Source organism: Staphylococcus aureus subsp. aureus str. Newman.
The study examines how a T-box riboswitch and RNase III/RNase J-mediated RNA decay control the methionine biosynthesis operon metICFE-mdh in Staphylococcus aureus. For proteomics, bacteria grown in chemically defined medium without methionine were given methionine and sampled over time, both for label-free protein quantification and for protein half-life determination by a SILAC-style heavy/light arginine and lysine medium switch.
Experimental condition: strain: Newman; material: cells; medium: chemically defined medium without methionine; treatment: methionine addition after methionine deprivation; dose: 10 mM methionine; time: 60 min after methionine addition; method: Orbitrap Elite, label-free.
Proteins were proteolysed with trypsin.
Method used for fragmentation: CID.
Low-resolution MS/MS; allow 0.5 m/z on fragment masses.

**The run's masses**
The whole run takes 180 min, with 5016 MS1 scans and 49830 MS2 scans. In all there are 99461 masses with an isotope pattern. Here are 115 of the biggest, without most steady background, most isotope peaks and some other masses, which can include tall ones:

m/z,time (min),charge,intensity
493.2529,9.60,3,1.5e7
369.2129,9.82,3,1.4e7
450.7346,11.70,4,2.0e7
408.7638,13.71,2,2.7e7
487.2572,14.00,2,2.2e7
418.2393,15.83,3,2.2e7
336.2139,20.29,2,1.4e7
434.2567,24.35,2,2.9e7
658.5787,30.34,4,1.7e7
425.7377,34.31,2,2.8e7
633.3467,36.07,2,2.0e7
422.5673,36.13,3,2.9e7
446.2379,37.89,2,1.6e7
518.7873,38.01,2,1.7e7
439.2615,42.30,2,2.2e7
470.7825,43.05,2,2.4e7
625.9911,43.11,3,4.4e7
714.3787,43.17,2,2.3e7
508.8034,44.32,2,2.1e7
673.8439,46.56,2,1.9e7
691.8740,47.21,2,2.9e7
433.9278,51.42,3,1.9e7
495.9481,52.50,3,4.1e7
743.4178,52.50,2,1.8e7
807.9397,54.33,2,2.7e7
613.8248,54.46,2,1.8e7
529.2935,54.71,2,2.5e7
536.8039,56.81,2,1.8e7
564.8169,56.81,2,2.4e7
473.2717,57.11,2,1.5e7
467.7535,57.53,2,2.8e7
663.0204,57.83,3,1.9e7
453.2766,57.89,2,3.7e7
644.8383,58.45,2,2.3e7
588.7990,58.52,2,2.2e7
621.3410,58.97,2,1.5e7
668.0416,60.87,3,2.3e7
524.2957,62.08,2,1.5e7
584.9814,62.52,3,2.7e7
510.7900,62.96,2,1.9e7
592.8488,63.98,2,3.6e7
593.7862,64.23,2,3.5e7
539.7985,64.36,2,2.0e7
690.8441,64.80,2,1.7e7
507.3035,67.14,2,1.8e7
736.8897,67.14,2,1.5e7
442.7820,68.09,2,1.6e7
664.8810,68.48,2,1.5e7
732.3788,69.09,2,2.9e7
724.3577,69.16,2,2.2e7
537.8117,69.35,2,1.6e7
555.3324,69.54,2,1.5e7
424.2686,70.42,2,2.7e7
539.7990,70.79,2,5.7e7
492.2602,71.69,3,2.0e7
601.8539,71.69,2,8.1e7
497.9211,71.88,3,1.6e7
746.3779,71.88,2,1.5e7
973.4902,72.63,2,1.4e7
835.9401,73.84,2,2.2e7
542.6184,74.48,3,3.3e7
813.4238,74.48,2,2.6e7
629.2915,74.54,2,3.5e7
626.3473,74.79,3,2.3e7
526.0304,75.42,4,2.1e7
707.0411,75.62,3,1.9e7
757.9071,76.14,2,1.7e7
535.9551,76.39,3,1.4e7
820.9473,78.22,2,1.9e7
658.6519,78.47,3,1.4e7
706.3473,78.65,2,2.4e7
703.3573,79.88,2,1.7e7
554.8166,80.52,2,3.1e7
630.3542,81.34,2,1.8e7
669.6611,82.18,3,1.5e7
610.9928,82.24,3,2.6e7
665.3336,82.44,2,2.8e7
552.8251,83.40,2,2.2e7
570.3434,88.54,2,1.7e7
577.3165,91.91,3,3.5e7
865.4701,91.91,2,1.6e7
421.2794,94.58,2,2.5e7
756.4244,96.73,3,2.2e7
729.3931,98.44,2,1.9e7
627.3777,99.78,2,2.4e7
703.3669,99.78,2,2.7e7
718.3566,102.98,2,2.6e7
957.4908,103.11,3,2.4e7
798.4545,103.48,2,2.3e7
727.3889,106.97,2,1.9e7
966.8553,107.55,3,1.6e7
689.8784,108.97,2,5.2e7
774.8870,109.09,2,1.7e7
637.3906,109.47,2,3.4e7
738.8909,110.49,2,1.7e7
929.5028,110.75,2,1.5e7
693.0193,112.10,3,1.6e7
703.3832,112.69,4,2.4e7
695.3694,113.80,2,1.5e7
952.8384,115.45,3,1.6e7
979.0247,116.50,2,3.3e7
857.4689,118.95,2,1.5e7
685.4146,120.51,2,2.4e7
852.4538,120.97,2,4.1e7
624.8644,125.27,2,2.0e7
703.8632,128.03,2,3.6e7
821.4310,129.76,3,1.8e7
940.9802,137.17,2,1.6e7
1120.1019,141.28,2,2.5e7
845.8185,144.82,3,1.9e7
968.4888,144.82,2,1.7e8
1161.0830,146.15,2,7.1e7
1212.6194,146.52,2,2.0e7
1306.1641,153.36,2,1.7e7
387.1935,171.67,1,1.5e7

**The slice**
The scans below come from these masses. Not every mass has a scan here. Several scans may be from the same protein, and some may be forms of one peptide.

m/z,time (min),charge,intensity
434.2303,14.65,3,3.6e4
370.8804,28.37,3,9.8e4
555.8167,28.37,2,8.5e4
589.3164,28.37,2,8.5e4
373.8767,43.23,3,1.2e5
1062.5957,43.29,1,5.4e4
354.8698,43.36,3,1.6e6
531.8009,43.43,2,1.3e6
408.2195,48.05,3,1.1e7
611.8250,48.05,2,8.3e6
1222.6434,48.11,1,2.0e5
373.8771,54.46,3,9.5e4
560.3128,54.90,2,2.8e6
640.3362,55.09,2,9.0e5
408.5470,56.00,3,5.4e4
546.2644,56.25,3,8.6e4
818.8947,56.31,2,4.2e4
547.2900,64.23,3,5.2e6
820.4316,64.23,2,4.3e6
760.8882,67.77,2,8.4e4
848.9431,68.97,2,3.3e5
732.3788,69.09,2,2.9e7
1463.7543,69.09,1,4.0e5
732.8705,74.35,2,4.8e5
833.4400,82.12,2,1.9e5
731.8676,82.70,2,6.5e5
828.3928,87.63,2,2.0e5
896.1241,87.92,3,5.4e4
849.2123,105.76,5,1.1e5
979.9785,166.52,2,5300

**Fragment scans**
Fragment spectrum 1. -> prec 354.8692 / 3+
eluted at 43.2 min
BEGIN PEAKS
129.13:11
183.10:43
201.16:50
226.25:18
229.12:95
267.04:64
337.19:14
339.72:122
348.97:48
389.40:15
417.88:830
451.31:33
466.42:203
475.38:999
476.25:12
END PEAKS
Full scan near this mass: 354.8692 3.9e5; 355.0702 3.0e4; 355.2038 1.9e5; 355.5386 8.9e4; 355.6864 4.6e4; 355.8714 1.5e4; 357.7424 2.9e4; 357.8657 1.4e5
Labelled peaks: {"201.16": "a2", "229.12": "b2", "339.72": "y5²⁺", "348.97": "precursor-H2O³⁺", "417.88": "y7²⁺", "451.31": "y3", "466.42": "y8-H2O²⁺", "475.38": "y8²⁺"}
Possible peptides:
1. IDGVVKFER (99%)
Source protein: Large ribosomal subunit protein bL27 (rpmA, A6QHI7)

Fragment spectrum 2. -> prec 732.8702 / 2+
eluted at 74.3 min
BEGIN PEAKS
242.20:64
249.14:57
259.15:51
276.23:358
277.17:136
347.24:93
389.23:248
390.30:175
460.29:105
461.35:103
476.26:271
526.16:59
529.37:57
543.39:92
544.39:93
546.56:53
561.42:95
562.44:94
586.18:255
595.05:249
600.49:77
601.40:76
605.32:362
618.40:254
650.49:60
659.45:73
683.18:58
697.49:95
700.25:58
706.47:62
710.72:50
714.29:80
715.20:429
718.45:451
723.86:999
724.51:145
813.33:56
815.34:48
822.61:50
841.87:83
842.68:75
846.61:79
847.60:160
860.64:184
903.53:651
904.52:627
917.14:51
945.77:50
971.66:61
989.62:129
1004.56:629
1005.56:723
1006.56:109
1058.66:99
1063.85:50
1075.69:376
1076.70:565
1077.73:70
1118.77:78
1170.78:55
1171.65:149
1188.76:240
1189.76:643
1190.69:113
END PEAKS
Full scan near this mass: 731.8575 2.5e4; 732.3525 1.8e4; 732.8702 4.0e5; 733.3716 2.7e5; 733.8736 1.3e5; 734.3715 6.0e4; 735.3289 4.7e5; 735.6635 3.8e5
Labelled peaks: {"259.15": "b2-NH3", "276.23": "b2", "347.24": "y3", "389.23": "b3", "460.29": "b4", "476.26": "y4", "543.39": "b5-H2O", "544.39": "b5-NH3", "561.42": "b5", "600.49": "b6-H2O", "605.32": "y5", "618.40": "b6", "659.45": "y12²⁺", "718.45": "y6", "723.86": "precursor-H2O²⁺", "847.60": "y7", "860.64": "b8", "904.52": "y8", "971.66": "b9-H2O", "989.62": "b9", "1005.56": "y9", "1006.56": "y9 M+1", "1058.66": "y10-H2O", "1076.70": "y10", "1077.73": "y10 M+1", "1118.77": "b10", "1171.65": "y11-H2O", "1189.76": "y11", "1190.69": "y11 M+1"}
Possible peptides:
1. FQLATGQ(+0.98)LEETAR (98%)
Source protein: Large ribosomal subunit protein uL29 (rpmC, P66172)

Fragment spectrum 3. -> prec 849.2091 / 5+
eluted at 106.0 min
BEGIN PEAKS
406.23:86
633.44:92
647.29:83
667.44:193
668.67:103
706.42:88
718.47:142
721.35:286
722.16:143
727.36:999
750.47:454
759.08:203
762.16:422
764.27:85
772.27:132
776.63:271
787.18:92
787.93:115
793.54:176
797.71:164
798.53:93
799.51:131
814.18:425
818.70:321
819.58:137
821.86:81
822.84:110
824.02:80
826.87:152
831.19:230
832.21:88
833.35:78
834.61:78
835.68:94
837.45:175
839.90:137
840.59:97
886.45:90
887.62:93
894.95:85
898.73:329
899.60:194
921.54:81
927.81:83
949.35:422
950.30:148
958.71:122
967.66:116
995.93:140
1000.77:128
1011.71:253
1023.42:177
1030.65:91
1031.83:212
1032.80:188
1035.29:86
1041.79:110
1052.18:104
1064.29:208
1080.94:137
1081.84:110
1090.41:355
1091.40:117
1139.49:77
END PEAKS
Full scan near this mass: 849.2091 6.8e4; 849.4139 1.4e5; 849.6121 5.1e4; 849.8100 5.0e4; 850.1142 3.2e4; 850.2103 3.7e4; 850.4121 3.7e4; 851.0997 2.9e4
Labelled peaks: {"727.36": "y20³⁺", "762.16": "y14²⁺", "814.18": "y22³⁺", "818.70": "y15²⁺", "898.73": "y16²⁺", "949.35": "y17²⁺ or b17-H2O²⁺", "958.71": "b17²⁺", "1041.79": "y19²⁺", "1090.41": "y20²⁺", "1139.49": "b10"}
Possible peptides:
1. ELFEEYGAISAPIHDENFPGQTC(+57.02)ISVNEEVAHGIPSKR selected as M+1 (30%)
2. ELFEEYGAISAPIHDENFPGQ(+0.98)TC(+57.02)ISVNEEVAHGIPSKR (20%)
3. ELFEEYGAISAPIHDEN(+0.98)FPGQTC(+57.02)ISVNEEVAHGIPSKR (15%)
4. ELFEEYGAISAPIHDENFPGQTC(+57.02)ISVN(+0.98)EEVAHGIPSKR (15%)
Source protein: Methionine aminopeptidase (map, P0A078), if the peptide is right

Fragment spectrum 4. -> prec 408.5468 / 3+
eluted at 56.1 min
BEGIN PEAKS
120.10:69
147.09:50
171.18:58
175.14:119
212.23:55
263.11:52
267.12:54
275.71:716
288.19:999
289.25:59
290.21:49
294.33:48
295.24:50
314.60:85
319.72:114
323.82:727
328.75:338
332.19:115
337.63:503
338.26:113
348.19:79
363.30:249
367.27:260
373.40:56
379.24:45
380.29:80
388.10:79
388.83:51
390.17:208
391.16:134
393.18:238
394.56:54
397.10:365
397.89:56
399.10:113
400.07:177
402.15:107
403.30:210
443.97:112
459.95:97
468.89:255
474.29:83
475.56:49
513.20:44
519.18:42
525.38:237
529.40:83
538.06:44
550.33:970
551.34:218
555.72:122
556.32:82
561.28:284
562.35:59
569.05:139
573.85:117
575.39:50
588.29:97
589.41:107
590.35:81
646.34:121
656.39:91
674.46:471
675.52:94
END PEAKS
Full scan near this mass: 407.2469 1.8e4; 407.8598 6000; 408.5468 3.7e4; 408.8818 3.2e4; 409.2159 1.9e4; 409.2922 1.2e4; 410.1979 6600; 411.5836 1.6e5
Labelled peaks: {"120.10": "F immonium", "147.09": "a2", "175.14": "y1 or b2", "275.71": "y4²⁺", "288.19": "y2", "328.75": "b6-H2O²⁺", "332.19": "y5²⁺", "337.63": "b6²⁺", "397.10": "y6²⁺", "403.30": "y3", "468.89": "b8²⁺", "525.38": "y8²⁺ or b9²⁺", "550.33": "y4", "551.34": "y4 M+1", "561.28": "b5", "562.35": "b5 M+1", "569.05": "y9²⁺", "646.34": "y5-NH3 or a6", "656.39": "b6-H2O", "674.46": "b6", "675.52": "b6 M+1"}
Possible peptides:
1. SSKEELFN(+0.98)LR (99%)
Source protein: Large ribosomal subunit protein uL29 (rpmC, P66172)

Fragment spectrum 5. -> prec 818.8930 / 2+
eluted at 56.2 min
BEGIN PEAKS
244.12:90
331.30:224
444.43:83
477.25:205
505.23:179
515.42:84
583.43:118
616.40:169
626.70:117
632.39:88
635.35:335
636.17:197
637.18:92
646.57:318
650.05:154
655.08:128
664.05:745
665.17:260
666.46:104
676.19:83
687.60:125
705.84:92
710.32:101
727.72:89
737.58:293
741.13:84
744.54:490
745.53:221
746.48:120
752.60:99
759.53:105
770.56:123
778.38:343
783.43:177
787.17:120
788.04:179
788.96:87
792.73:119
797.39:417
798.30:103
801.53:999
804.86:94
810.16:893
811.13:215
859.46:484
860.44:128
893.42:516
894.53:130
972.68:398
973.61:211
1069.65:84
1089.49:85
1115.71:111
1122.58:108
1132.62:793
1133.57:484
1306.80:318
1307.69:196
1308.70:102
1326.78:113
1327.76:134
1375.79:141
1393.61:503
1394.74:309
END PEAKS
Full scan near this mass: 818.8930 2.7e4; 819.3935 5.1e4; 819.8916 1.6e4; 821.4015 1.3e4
Labelled peaks: {"244.12": "y2", "331.30": "y3", "444.43": "y4", "477.25": "a4", "505.23": "b4", "515.42": "y5", "616.40": "y6", "635.35": "y11²⁺", "664.05": "y12²⁺", "737.58": "y13²⁺", "744.54": "y7", "745.53": "y7 M+1", "778.38": "b6", "810.16": "precursor-H2O²⁺", "859.46": "y8", "860.44": "y8 M+1", "893.42": "b7", "894.53": "b7 M+1", "972.68": "y9", "973.61": "y9 M+1", "1122.58": "b9", "1132.62": "y10", "1133.57": "y10 M+1", "1306.80": "b11", "1307.69": "b11 M+1", "1326.78": "y12", "1375.79": "b12-H2O", "1393.61": "b12", "1394.74": "b12 M+1"}
Possible peptides:
1. YFGHC(+57.02)IDQTALSPK (99%)
Source protein: DNA polymerase III PolC-type (polC, A6QGG4)

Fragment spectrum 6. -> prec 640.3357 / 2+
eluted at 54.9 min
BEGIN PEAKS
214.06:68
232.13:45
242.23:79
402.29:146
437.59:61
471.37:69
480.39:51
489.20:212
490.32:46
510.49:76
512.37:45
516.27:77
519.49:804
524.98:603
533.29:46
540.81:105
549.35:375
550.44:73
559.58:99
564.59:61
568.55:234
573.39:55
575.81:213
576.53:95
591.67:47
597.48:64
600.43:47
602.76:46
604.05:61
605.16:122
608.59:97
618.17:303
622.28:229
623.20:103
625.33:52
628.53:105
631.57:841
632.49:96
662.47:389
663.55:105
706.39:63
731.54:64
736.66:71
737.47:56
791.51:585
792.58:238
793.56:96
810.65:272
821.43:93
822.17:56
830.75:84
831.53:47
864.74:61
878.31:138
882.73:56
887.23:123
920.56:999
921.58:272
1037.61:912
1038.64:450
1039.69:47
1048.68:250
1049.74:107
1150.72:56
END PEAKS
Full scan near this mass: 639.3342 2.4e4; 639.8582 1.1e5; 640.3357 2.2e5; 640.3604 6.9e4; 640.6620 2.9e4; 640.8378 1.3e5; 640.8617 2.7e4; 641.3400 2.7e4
Labelled peaks: {"214.06": "b2-H2O", "232.13": "b2", "402.29": "y3", "471.37": "b4-H2O", "489.20": "b4", "490.32": "b4 M+1", "524.98": "y8²⁺", "549.35": "y4", "550.44": "y4 M+1", "559.58": "y9-H2O²⁺", "568.55": "y9²⁺", "600.43": "b5-H2O", "631.57": "precursor-H2O²⁺", "662.47": "y5", "663.55": "y5 M+1", "731.54": "b6", "791.51": "y6", "792.58": "y6 M+1", "920.56": "y7", "921.58": "y7 M+1", "1048.68": "y8", "1049.74": "y8 M+1"}
Possible peptides:
1. (+57.02)-SSKEELFNLR (80%)
Source protein: Large ribosomal subunit protein uL29 (rpmC, P66172), if the peptide is right

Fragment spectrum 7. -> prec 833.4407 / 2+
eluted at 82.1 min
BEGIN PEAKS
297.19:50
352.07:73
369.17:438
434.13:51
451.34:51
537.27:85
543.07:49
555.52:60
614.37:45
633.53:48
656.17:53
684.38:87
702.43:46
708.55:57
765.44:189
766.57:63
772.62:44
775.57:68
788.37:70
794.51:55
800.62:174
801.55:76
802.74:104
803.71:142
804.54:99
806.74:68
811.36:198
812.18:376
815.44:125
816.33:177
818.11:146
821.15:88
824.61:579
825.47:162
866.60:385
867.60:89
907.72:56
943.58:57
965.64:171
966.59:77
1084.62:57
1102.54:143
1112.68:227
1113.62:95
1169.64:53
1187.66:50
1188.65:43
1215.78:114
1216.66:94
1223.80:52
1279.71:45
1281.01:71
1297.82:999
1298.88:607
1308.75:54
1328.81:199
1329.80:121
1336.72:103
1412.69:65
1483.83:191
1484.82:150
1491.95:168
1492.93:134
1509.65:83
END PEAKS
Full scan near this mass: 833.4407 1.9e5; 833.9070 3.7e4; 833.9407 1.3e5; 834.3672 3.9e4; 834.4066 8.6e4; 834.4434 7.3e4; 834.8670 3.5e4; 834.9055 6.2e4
Labelled peaks: {"369.17": "b3", "451.34": "y3", "537.27": "b5-NH3", "633.53": "y5-H2O", "684.38": "b6-NH3", "708.55": "y6", "765.44": "y7", "766.57": "y7 M+1", "800.62": "b7", "801.55": "b7 M+1", "824.61": "precursor-H2O²⁺", "866.60": "y8", "867.60": "y8 M+1", "965.64": "y9", "966.59": "y9 M+1", "1084.62": "b11-H2O", "1102.54": "b11", "1112.68": "y10", "1113.62": "y10 M+1", "1187.66": "a12", "1215.78": "b12", "1216.66": "b12 M+1", "1223.80": "y11-NH3", "1279.71": "y12-H2O", "1297.82": "y12", "1298.88": "y12 M+1", "1328.81": "b13", "1329.80": "b13 M+1", "1412.69": "y13", "1483.83": "y14", "1484.82": "y14 M+1", "1491.95": "b14", "1492.93": "b14 M+1"}
Possible peptides:
1. (+26.02)-RADGQFVTGGSILYR (85%)
Source protein: Large ribosomal subunit protein bL27 (rpmA, A6QHI7)

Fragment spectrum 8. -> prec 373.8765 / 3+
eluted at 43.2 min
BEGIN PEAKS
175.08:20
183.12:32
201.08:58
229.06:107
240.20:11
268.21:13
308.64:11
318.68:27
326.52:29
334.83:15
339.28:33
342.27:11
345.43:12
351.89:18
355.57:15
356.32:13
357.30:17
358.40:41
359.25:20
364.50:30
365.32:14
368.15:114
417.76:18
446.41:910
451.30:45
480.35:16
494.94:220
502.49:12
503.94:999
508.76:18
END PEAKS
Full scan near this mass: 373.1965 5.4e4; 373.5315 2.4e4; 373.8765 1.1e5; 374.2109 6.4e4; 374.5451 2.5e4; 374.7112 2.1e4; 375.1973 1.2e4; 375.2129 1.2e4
Compared with scan 1, this peptide measures about 57.02 Da heavier. Shared peaks include scan 1's b2 and y3. Moved by the same mass, divided by the ion's charge: that scan's y7²⁺ to 446.41, y8²⁺ to 503.94.
Labelled peaks: {"201.08": "a2", "229.06": "b2", "318.68": "y4²⁺", "446.41": "y7²⁺", "451.30": "y3", "494.94": "y8-H2O²⁺", "503.94": "y8²⁺"}
Possible peptides:
1. IDGVVK(+57.02)FER (70%)
Source protein: Large ribosomal subunit protein bL27 (rpmA, A6QHI7), if the peptide is right

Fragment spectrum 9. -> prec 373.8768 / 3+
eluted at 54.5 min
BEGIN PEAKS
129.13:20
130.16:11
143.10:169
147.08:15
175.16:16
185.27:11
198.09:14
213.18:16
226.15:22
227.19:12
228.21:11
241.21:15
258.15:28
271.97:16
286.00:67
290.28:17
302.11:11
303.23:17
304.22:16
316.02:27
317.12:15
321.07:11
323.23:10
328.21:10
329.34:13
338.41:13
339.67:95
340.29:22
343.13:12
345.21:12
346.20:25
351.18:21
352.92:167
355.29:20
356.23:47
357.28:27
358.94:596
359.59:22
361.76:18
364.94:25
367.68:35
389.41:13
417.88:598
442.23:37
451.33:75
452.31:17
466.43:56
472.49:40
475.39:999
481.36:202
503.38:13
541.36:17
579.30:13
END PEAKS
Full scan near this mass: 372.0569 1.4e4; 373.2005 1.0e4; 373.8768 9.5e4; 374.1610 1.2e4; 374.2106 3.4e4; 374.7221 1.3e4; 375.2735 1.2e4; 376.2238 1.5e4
Compared with scan 1, this peptide measures about 57.02 Da heavier. The peaks in common include scan 1's y3, y5²⁺, y7²⁺ and y8²⁺.
Labelled peaks: {"143.10": "a1", "226.15": "y3²⁺", "258.15": "a2", "339.67": "y5²⁺", "417.88": "y7²⁺", "442.23": "b4", "451.33": "y3", "452.31": "y3 M+1", "475.39": "y8²⁺"}
Possible peptides:
1. (+57.02)-IDGVVKFER (75%)
Source protein: Large ribosomal subunit protein bL27 (rpmA, A6QHI7), if the peptide is right

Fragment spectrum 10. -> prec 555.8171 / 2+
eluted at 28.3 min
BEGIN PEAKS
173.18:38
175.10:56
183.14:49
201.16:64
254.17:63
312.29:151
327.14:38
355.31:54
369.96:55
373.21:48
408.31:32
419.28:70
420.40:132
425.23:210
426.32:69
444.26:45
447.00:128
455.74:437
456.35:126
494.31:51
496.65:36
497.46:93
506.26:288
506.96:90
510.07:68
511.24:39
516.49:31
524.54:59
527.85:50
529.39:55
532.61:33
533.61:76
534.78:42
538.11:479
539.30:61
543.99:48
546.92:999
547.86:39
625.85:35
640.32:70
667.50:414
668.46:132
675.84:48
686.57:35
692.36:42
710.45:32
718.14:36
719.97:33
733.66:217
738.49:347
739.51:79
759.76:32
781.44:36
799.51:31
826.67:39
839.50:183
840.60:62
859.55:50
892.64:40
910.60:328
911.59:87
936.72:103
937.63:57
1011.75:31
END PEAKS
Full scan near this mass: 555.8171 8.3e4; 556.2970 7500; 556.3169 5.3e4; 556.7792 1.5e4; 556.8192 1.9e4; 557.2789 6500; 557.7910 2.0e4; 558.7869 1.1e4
Labelled peaks: {"173.18": "a2", "175.10": "y1", "183.14": "b2-H2O", "201.16": "b2", "254.17": "b3-H2O", "312.29": "y2", "355.31": "b4-H2O", "373.21": "b4", "408.31": "y3-NH3", "420.40": "y7²⁺", "425.23": "y3", "444.26": "b5", "447.00": "y8-H2O²⁺", "455.74": "y8²⁺", "497.46": "y9-H2O²⁺", "506.26": "y9²⁺", "546.92": "precursor-H2O²⁺", "667.50": "y5", "686.57": "b7", "738.49": "y6", "739.51": "y6 M+1", "781.44": "b8-H2O", "799.51": "b8", "839.50": "y7", "840.60": "y7 M+1", "892.64": "y8-H2O", "910.60": "y8", "911.59": "y8 M+1", "936.72": "b9", "937.63": "b9 M+1", "1011.75": "y9"}
Possible peptides:
1. VTATAEIIHR (99%)
Source protein: Thioesterase domain-containing protein (NWMN_0814, A0A0H3KBR5)

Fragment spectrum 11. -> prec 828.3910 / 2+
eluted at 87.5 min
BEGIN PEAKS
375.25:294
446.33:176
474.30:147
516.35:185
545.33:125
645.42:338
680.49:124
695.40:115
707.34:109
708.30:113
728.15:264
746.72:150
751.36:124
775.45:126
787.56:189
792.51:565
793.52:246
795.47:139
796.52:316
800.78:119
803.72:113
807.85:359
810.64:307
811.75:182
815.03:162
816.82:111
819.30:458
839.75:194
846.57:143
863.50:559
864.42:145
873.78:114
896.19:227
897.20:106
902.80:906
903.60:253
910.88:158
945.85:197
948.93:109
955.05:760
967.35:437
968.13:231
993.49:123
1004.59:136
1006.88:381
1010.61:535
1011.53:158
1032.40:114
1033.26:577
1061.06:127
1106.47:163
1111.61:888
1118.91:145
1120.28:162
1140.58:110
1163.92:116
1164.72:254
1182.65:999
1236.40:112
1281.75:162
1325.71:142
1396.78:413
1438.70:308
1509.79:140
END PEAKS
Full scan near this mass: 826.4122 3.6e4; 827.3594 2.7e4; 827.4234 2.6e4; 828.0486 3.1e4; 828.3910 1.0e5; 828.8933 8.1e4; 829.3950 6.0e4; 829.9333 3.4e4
Labelled peaks: {"375.25": "b3", "446.33": "a4", "474.30": "b4", "516.35": "y5", "545.33": "b5", "645.42": "y6", "775.45": "y7-NH3 or b7-H2O", "792.51": "y7", "793.52": "y7 M+1", "819.30": "precursor-H2O²⁺", "863.50": "y8", "993.49": "b9-H2O", "1010.61": "y9", "1111.61": "y10", "1140.58": "b10", "1182.65": "y11", "1281.75": "y12", "1325.71": "b12", "1396.78": "y13", "1438.70": "b13", "1509.79": "b14"}
Possible peptides:
1. VC(+57.02)DVATM(+15.99)AFENAIAK (99%)
Source protein: Methionine aminopeptidase (map, P0A078)

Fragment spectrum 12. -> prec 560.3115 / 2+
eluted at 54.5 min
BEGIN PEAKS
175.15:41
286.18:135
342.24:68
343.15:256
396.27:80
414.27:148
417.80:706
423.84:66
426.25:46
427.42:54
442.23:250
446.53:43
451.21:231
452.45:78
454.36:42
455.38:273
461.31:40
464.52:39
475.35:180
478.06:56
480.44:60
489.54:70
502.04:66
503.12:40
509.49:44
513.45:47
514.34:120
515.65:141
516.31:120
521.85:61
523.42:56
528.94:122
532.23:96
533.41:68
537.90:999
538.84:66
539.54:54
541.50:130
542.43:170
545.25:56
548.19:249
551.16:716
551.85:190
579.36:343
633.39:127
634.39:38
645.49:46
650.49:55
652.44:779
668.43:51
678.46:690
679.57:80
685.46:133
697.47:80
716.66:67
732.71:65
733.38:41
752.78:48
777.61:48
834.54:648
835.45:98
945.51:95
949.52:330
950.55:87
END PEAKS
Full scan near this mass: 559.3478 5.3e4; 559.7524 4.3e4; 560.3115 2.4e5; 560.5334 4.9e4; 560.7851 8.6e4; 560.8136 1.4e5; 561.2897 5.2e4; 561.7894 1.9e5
Compared with scan 1, this peptide measures about 57.02 Da heavier. Shared peaks include that scan's y3, y7²⁺ and y8²⁺. Moved by the same mass: that scan's b2 to 286.18.
Labelled peaks: {"175.15": "y1", "286.18": "b2", "343.15": "b3", "414.27": "a4", "417.80": "y7²⁺", "442.23": "b4", "451.21": "y3", "475.35": "y8²⁺", "523.42": "b5-H2O", "551.16": "precursor-H2O²⁺", "579.36": "y4", "652.44": "b6-NH3", "678.46": "y5", "679.57": "y5 M+1", "777.61": "y6", "834.54": "y7", "835.45": "y7 M+1", "945.51": "b8", "949.52": "y8", "950.55": "y8 M+1"}
Possible peptides:
1. (+57.02)-IDGVVKFER (85%)
Source protein: Large ribosomal subunit protein bL27 (rpmA, A6QHI7)

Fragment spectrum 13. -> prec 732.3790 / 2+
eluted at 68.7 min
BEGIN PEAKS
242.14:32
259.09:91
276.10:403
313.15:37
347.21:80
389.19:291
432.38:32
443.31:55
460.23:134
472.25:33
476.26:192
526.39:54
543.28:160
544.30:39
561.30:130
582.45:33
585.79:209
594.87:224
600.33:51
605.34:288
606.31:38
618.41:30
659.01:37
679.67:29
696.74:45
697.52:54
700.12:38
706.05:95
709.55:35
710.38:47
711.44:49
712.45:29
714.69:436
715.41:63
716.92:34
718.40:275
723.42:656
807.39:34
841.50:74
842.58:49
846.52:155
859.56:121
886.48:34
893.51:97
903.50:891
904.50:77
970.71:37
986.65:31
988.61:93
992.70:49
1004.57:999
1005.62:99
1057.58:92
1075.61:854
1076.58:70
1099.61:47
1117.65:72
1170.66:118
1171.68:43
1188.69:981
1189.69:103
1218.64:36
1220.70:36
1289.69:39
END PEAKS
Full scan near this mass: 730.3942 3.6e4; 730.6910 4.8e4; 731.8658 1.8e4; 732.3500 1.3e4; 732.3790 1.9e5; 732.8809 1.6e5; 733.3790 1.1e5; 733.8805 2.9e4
Compared with scan 2, the neutral mass is about 0.98 Da lighter. The peaks in common include scan 2's b4, b5, b6, y3, y4, y5, y6 and y12²⁺.
Labelled peaks: {"259.09": "b2-NH3", "276.10": "b2", "347.21": "y3", "389.19": "b3", "432.38": "a4", "443.31": "b4-NH3", "460.23": "b4", "476.26": "y4", "543.28": "b5-H2O", "561.30": "b5", "594.87": "y11²⁺", "600.33": "b6-H2O", "605.34": "y5", "606.31": "y5 M+1", "618.41": "b6", "659.01": "y12²⁺", "718.40": "y6", "723.42": "precursor-H2O²⁺", "841.50": "b8-H2O", "846.52": "y7", "859.56": "b8", "886.48": "y8-NH3", "903.50": "y8", "904.50": "y8 M+1", "986.65": "y9-H2O", "988.61": "b9", "1004.57": "y9", "1005.62": "y9 M+1", "1057.58": "y10-H2O", "1075.61": "y10", "1076.58": "y10 M+1", "1099.61": "b10-H2O", "1117.65": "b10", "1170.66": "y11-H2O", "1188.69": "y11", "1189.69": "y11 M+1", "1218.64": "b11", "1289.69": "b12"}
Possible peptides:
1. FQLATGQLEETAR (99%)
Source protein: Large ribosomal subunit protein uL29 (rpmC, P66172)

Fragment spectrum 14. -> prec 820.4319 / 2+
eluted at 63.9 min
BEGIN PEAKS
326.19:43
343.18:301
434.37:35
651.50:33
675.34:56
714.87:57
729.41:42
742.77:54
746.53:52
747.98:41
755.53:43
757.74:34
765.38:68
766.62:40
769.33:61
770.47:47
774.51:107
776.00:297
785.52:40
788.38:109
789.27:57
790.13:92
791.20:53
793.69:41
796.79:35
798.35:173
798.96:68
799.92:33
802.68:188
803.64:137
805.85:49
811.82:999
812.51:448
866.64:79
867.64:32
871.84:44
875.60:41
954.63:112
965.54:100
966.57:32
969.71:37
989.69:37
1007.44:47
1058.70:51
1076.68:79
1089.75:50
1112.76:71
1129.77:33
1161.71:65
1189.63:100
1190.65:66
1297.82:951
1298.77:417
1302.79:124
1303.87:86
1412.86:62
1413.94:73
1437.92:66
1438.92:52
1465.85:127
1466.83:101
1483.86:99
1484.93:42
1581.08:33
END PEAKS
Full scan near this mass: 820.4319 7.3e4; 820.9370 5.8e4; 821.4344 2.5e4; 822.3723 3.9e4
Compared with scan 7, this peptide measures about 26.02 Da lighter. Recurring here: scan 7's y7, y8, y9, y10, y12, y13 and y14. Shifted by that mass: scan 7's b3 to 343.18, b7 to 774.51, b11 to 1076.68, b12 to 1189.63, b13 to 1302.79.
Labelled peaks: {"326.19": "b3-NH3", "343.18": "b3", "651.50": "y5", "675.34": "b6", "746.53": "a7", "765.38": "y7", "774.51": "b7", "811.82": "precursor-H2O²⁺", "866.64": "y8", "867.64": "y8 M+1", "875.60": "b8", "965.54": "y9", "966.57": "y9 M+1", "989.69": "b10", "1058.70": "b11-H2O", "1076.68": "b11", "1112.76": "y10", "1161.71": "a12", "1189.63": "b12", "1190.65": "b12 M+1", "1297.82": "y12", "1298.77": "y12 M+1", "1302.79": "b13", "1303.87": "b13 M+1", "1412.86": "y13", "1437.92": "a14", "1465.85": "b14", "1466.83": "b14 M+1", "1483.86": "y14", "1484.93": "y14 M+1"}
Possible peptides:
1. RADGQFVTGGSILYR (99%)
Source protein: Large ribosomal subunit protein bL27 (rpmA, A6QHI7)

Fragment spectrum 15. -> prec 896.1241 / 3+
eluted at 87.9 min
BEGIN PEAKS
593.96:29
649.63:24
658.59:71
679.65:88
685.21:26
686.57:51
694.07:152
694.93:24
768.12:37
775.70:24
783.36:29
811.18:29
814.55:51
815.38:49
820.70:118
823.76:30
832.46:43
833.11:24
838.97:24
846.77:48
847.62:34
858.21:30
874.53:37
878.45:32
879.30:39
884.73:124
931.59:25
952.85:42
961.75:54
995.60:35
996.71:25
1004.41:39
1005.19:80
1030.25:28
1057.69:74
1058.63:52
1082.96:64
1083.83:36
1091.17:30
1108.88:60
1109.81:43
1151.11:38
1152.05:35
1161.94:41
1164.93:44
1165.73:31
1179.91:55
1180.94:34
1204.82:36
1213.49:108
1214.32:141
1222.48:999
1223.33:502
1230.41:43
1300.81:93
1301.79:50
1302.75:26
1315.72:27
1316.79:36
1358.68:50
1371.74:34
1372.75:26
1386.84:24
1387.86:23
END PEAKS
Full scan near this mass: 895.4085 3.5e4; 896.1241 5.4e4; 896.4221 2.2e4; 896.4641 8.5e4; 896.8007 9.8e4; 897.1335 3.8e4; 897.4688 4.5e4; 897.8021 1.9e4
Labelled peaks: {"694.07": "b14²⁺", "783.36": "y6", "820.70": "y23³⁺", "878.45": "y7-H2O", "1151.11": "y21²⁺", "1213.49": "b23-H2O²⁺ or b23-NH3²⁺", "1222.48": "b23²⁺", "1300.81": "y11", "1301.79": "y11 M+1", "1315.72": "b13", "1371.74": "y12", "1372.75": "y12 M+1", "1386.84": "b14", "1387.86": "b14 M+1"}
Possible peptides:
1. NLTGHGVGLSLHEAPAHVLNYFDPK (90%)
Source protein: Methionine aminopeptidase (map, P0A078)

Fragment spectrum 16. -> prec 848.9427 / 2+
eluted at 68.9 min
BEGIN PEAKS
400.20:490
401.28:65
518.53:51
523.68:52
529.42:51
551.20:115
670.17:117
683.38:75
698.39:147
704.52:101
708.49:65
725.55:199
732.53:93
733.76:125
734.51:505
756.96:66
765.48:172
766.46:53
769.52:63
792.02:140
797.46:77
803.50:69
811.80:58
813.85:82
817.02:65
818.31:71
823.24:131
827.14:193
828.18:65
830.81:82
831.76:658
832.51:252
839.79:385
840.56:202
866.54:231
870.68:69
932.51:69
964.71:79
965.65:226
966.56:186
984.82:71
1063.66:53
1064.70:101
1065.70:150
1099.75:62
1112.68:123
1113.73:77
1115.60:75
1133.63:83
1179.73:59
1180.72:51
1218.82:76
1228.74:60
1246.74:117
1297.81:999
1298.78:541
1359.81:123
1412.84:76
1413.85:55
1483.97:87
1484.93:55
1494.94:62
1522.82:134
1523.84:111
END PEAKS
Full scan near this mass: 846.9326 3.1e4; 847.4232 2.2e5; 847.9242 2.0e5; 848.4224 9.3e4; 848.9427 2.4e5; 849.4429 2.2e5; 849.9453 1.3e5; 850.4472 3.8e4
Against scan 14, this peptide measures about 57.02 Da heavier. Shared peaks include scan 14's y7, y8, y9, y10, y12, y13 and y14. Moved by the same mass: scan 14's b3 to 400.20, b6 to 732.53, b8 to 932.51, b11 to 1133.63, b12 to 1246.74.
Labelled peaks: {"400.20": "b3", "401.28": "b3 M+1", "704.52": "a6", "708.49": "y6", "732.53": "b6", "765.48": "y7", "766.46": "y7 M+1", "803.50": "a7", "839.79": "precursor-H2O²⁺", "866.54": "y8", "932.51": "b8", "965.65": "y9", "1112.68": "y10", "1113.73": "y10 M+1", "1115.60": "b11-H2O", "1133.63": "b11", "1228.74": "b12-H2O", "1246.74": "b12", "1297.81": "y12", "1298.78": "y12 M+1", "1359.81": "b13", "1412.84": "y13", "1413.85": "y13 M+1", "1483.97": "y14", "1484.93": "y14 M+1", "1494.94": "a14", "1522.82": "b14", "1523.84": "b14 M+1"}
Possible peptides:
1. (+57.02)-RADGQFVTGGSILYR (70%)
2. RAD(+57.02)GQFVTGGSILYR (5%)
Same sequence; the site is what is uncertain.
Source protein: Large ribosomal subunit protein bL27 (rpmA, A6QHI7), if the peptide is right

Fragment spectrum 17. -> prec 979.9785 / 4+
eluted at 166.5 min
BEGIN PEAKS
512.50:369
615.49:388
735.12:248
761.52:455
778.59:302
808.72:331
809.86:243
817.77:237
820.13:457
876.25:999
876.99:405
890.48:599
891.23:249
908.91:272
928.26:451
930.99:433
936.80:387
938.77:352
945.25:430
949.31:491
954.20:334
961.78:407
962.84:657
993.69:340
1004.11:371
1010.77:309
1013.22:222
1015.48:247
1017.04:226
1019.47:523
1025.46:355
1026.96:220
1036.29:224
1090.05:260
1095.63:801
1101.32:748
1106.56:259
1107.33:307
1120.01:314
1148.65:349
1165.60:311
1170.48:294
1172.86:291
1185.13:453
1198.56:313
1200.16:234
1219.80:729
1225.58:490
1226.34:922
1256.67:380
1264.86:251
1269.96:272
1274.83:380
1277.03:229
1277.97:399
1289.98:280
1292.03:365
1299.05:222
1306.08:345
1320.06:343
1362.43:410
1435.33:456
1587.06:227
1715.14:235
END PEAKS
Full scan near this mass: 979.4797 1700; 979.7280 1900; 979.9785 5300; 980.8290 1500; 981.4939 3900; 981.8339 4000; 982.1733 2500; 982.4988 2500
Labelled peaks: no assignments
Possible peptides: unknown

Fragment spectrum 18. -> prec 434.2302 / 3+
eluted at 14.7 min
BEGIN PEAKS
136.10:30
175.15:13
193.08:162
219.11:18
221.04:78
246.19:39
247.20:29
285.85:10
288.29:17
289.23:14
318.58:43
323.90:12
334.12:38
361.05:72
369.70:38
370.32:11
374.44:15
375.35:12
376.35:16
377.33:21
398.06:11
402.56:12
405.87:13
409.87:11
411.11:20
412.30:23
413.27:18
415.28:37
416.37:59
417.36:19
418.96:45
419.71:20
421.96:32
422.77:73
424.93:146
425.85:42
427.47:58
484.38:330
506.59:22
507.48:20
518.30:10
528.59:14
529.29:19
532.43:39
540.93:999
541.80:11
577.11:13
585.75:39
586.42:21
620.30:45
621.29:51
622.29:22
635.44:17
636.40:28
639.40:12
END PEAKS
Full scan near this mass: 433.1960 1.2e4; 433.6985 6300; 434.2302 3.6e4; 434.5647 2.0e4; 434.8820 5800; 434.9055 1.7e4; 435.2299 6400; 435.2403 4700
Labelled peaks: {"136.10": "Y immonium", "193.08": "a2", "221.04": "b2", "334.12": "b3", "369.70": "y6²⁺", "427.47": "y7²⁺", "484.38": "y8²⁺", "540.93": "y9²⁺"}
Possible peptides:
1. GYLNDQGIHKR (99%)
Source protein: DNA polymerase III PolC-type (polC, A6QGG4)

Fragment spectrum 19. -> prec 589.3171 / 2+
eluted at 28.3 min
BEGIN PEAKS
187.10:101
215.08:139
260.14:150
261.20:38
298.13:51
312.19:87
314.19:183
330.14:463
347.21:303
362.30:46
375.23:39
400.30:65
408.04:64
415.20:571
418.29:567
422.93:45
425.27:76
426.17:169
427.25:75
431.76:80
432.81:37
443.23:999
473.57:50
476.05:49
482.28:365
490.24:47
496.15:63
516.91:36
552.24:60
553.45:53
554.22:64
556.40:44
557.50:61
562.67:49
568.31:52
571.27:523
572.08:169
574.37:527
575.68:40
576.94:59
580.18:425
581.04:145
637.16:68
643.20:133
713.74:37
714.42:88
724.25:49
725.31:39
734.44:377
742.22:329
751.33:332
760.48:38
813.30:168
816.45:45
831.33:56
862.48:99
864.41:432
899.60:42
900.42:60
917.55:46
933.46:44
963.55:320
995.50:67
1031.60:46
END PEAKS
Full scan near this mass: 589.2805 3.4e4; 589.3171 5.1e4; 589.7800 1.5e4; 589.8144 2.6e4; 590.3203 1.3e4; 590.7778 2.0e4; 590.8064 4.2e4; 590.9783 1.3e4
Labelled peaks: {"187.10": "a2", "215.08": "b2", "314.19": "b3", "362.30": "y3", "427.25": "b4", "482.28": "y8²⁺", "490.24": "y4", "580.18": "precursor-H2O²⁺", "751.33": "y6", "816.45": "b7", "864.41": "y7", "899.60": "b8-H2O", "900.42": "b8-NH3", "917.55": "b8", "963.55": "y8", "1031.60": "b9"}
Possible peptides:
1. TLVLNM(+15.99)QTNK (99%)
Source protein: Uncharacterized protein (NWMN_0798, A0A0H3KFA8)

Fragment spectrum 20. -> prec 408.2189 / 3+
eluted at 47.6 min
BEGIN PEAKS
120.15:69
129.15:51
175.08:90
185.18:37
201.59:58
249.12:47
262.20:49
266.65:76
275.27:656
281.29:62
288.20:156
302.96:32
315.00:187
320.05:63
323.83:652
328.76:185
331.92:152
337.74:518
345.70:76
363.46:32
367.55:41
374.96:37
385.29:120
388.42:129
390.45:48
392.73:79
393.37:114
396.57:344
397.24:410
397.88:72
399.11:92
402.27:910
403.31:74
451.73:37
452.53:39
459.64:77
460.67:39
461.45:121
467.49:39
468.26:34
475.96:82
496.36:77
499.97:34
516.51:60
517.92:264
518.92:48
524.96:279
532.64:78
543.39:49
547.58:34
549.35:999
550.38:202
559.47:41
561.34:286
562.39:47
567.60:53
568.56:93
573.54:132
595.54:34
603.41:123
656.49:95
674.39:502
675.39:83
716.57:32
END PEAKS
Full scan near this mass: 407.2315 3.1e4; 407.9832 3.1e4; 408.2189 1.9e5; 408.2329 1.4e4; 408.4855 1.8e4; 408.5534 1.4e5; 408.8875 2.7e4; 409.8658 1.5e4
Against scan 4, this peptide measures about 0.98 Da lighter. Recurring here: scan 4's b5, b6, b6²⁺, y2, y5²⁺ and y9²⁺.
Labelled peaks: {"120.15": "F immonium", "175.08": "b2 or y1", "275.27": "a3 or y4²⁺", "281.29": "b5²⁺", "288.20": "y2", "328.76": "b6-H2O²⁺", "331.92": "y5²⁺", "337.74": "b6²⁺", "385.29": "y3-NH3", "396.57": "y6²⁺", "402.27": "y3", "403.31": "y3 M+1", "524.96": "y8²⁺ or b9²⁺", "549.35": "y4", "550.38": "y4 M+1", "561.34": "b5", "562.39": "b5 M+1", "568.56": "y9²⁺", "674.39": "b6", "675.39": "b6 M+1"}
Possible peptides:
1. SSKEELFNLR (99%)
Source protein: Large ribosomal subunit protein uL29 (rpmC, P66172)

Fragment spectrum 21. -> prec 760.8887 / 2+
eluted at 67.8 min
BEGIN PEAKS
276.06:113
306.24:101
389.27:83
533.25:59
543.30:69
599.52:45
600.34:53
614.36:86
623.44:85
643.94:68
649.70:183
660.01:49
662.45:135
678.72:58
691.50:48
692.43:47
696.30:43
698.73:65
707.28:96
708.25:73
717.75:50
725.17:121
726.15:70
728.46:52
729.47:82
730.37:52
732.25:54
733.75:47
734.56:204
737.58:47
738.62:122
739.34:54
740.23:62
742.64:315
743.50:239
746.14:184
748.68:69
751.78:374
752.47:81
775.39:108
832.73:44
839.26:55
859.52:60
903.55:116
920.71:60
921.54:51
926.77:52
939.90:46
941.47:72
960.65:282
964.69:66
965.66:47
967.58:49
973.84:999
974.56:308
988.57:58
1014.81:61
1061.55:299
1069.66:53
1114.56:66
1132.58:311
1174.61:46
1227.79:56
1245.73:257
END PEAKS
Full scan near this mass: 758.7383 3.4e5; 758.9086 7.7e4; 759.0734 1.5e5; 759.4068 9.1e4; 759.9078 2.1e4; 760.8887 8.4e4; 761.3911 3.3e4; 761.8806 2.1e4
Compared with scan 13, the neutral mass is about 57.02 Da heavier. The peaks in common include scan 13's b2, b3, b8 and b9. Shifted by that mass: that scan's b10 to 1174.61, y5 to 662.45, y6 to 775.39, y7 to 903.55, y8 to 960.65.
Labelled peaks: {"276.06": "b2", "389.27": "b3", "543.30": "b5-H2O", "600.34": "b6-H2O", "614.36": "y11-H2O²⁺", "623.44": "y11²⁺", "662.45": "y5", "728.46": "b7-H2O", "729.47": "b7-NH3", "751.78": "precursor-H2O²⁺", "775.39": "y6", "859.52": "b8", "903.55": "y7", "960.65": "y8", "988.57": "b9", "1061.55": "y9", "1114.56": "y10-H2O", "1132.58": "y10", "1174.61": "b10", "1227.79": "y11-H2O", "1245.73": "y11"}
Possible peptides:
1. FQLATGQLEE(+57.02)TAR (70%)
Source protein: Large ribosomal subunit protein uL29 (rpmC, P66172), if the peptide is right

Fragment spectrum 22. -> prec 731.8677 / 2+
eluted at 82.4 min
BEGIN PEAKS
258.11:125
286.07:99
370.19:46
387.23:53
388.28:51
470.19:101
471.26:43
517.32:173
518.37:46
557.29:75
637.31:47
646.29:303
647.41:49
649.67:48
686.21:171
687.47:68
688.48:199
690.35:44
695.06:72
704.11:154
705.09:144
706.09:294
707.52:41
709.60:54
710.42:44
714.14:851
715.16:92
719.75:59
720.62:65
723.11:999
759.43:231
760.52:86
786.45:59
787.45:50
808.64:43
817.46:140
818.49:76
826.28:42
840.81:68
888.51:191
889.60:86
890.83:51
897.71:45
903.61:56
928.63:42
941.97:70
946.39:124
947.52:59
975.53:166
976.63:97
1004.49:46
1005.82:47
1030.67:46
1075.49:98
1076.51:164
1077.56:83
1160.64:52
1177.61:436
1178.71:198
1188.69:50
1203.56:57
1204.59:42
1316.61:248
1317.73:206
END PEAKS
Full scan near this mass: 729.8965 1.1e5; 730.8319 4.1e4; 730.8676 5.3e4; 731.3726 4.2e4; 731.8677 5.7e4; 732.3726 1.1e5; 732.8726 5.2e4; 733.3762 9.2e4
Labelled peaks: {"258.11": "a2", "286.07": "b2", "387.23": "b3", "388.28": "y3", "470.19": "b4-H2O", "471.26": "b4-H2O M+1", "517.32": "y4", "518.37": "y4 M+1", "557.29": "b5-H2O", "646.29": "y5", "647.41": "y5 M+1", "686.21": "b6-H2O", "723.11": "precursor-H2O²⁺", "759.43": "y6", "760.52": "y6 M+1", "817.46": "b7", "818.49": "b7 M+1", "888.51": "y7", "889.60": "y7 M+1", "946.39": "b8", "947.52": "b8 M+1", "975.53": "y8", "976.63": "y8 M+1", "1075.49": "b9", "1076.51": "y9", "1077.56": "y9 M+1", "1160.64": "y10-NH3", "1177.61": "y10", "1178.71": "y10 M+1", "1203.56": "b10", "1204.59": "b10 M+1", "1316.61": "b11", "1317.73": "b11 M+1"}
Possible peptides:
1. (+57.02)-DLTTSEIEEQIK (70%)
Source protein: Large ribosomal subunit protein uL29 (rpmC, P66172), if the peptide is right

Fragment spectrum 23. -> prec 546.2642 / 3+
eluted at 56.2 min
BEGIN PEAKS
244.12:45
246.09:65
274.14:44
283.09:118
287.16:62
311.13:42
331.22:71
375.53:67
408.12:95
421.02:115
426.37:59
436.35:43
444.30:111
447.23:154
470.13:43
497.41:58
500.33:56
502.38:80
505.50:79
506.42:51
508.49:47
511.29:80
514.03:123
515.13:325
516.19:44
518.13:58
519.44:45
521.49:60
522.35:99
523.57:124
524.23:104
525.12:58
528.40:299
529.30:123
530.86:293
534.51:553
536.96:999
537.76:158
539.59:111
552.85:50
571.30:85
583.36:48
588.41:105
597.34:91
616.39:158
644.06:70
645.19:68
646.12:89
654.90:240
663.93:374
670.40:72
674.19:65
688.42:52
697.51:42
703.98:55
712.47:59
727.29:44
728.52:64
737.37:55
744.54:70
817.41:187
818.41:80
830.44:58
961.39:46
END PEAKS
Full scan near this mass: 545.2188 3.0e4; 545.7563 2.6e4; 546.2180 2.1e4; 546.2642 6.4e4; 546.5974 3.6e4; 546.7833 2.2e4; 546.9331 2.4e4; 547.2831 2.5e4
The same neutral mass as scan 5, at another charge and at about the same time. Recurring here: scan 5's y2, y3, y4, y5, y6, y7 and y12²⁺.
Labelled peaks: {"244.12": "y2", "283.09": "a2", "311.13": "b2", "331.22": "y3", "426.37": "y4-H2O", "444.30": "y4", "447.23": "b7²⁺", "497.41": "y5-H2O", "502.38": "b8-H2O²⁺", "511.29": "b8²⁺", "515.13": "y5", "516.19": "y5 M+1", "588.41": "b10-H2O²⁺", "597.34": "b10²⁺", "616.39": "y6", "654.90": "y12-H2O²⁺", "663.93": "y12²⁺", "697.51": "b12²⁺", "744.54": "y7"}
Possible peptides:
1. YFGHC(+57.02)IDQTALSPK (99%)
Source protein: DNA polymerase III PolC-type (polC, A6QGG4)

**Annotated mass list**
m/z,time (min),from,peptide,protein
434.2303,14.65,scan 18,GYLNDQGIHKR,polC
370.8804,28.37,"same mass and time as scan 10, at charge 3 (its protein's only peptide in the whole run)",VTATAEIIHR,Thioesterase domain-containing protein (A0A0H3KBR5) (rests on one peptide)
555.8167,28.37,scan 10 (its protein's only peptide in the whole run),VTATAEIIHR,Thioesterase domain-containing protein (A0A0H3KBR5) (rests on one peptide)
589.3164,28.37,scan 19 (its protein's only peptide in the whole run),TLVLNM(+15.99)QTNK,Uncharacterized protein (A0A0H3KFA8) (rests on one peptide)
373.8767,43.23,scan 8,IDGVVK(+57.02)FER (uncertain),"rpmA, if the peptide is right"
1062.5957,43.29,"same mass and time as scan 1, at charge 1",IDGVVKFER,rpmA
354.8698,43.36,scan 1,IDGVVKFER,rpmA
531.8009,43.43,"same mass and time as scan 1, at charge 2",IDGVVKFER,rpmA
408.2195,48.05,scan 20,SSKEELFNLR,rpmC
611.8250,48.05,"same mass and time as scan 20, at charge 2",SSKEELFNLR,rpmC
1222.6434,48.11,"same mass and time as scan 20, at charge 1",SSKEELFNLR,rpmC
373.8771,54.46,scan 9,(+57.02)-IDGVVKFER (uncertain),"rpmA, if the peptide is right"
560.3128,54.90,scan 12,(+57.02)-IDGVVKFER,rpmA
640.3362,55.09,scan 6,(+57.02)-SSKEELFNLR (uncertain),"rpmC, if the peptide is right"
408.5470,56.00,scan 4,SSKEELFN(+0.98)LR,rpmC
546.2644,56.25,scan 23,YFGHC(+57.02)IDQTALSPK,polC
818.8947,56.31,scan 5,YFGHC(+57.02)IDQTALSPK,polC
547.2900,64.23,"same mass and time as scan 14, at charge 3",RADGQFVTGGSILYR,rpmA
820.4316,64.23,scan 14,RADGQFVTGGSILYR,rpmA
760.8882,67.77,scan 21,FQLATGQLEE(+57.02)TAR (uncertain),"rpmC, if the peptide is right"
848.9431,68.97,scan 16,(+57.02)-RADGQFVTGGSILYR (uncertain),"rpmA, if the peptide is right"
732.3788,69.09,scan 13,FQLATGQLEETAR,rpmC
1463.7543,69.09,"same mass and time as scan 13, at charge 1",FQLATGQLEETAR,rpmC
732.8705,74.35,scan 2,FQLATGQ(+0.98)LEETAR,rpmC
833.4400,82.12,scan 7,(+26.02)-RADGQFVTGGSILYR,rpmA
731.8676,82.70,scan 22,(+57.02)-DLTTSEIEEQIK (uncertain),"rpmC, if the peptide is right"
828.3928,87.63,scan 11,VC(+57.02)DVATM(+15.99)AFENAIAK,map
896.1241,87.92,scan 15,NLTGHGVGLSLHEAPAHVLNYFDPK,map
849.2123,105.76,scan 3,ELFEEYGAISAPIHDENFPGQTC(+57.02)ISVNEEVAHGIPSKR selected as M+1 (only a guess),"map, if the peptide is right"
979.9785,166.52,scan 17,unknown,-

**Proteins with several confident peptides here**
- Scans 1, 7, 12 and 14: 2 peptides of Large ribosomal subunit protein bL27 (rpmA, A6QHI7). These scans cover residues 33-47 and 71-79 of its 94 residues. Scans 8, 9 and 16 may belong here too.
- Scans 2, 4, 13 and 20: 2 peptides of Large ribosomal subunit protein uL29 (rpmC, P66172). These scans cover residues 20-42 of its 69 residues. Scans 6, 21 and 22 may belong here too.
- Scans 5, 18 and 23: 2 peptides of DNA polymerase III PolC-type (polC, A6QGG4). These scans cover residues 95-108 and 1011-1021 of its 1438 residues.
- Scans 11 and 15: 2 peptides of Methionine aminopeptidase (map, P0A078). These scans cover residues 122-136 and 164-188 of its 252 residues. Scan 3 may belong here too.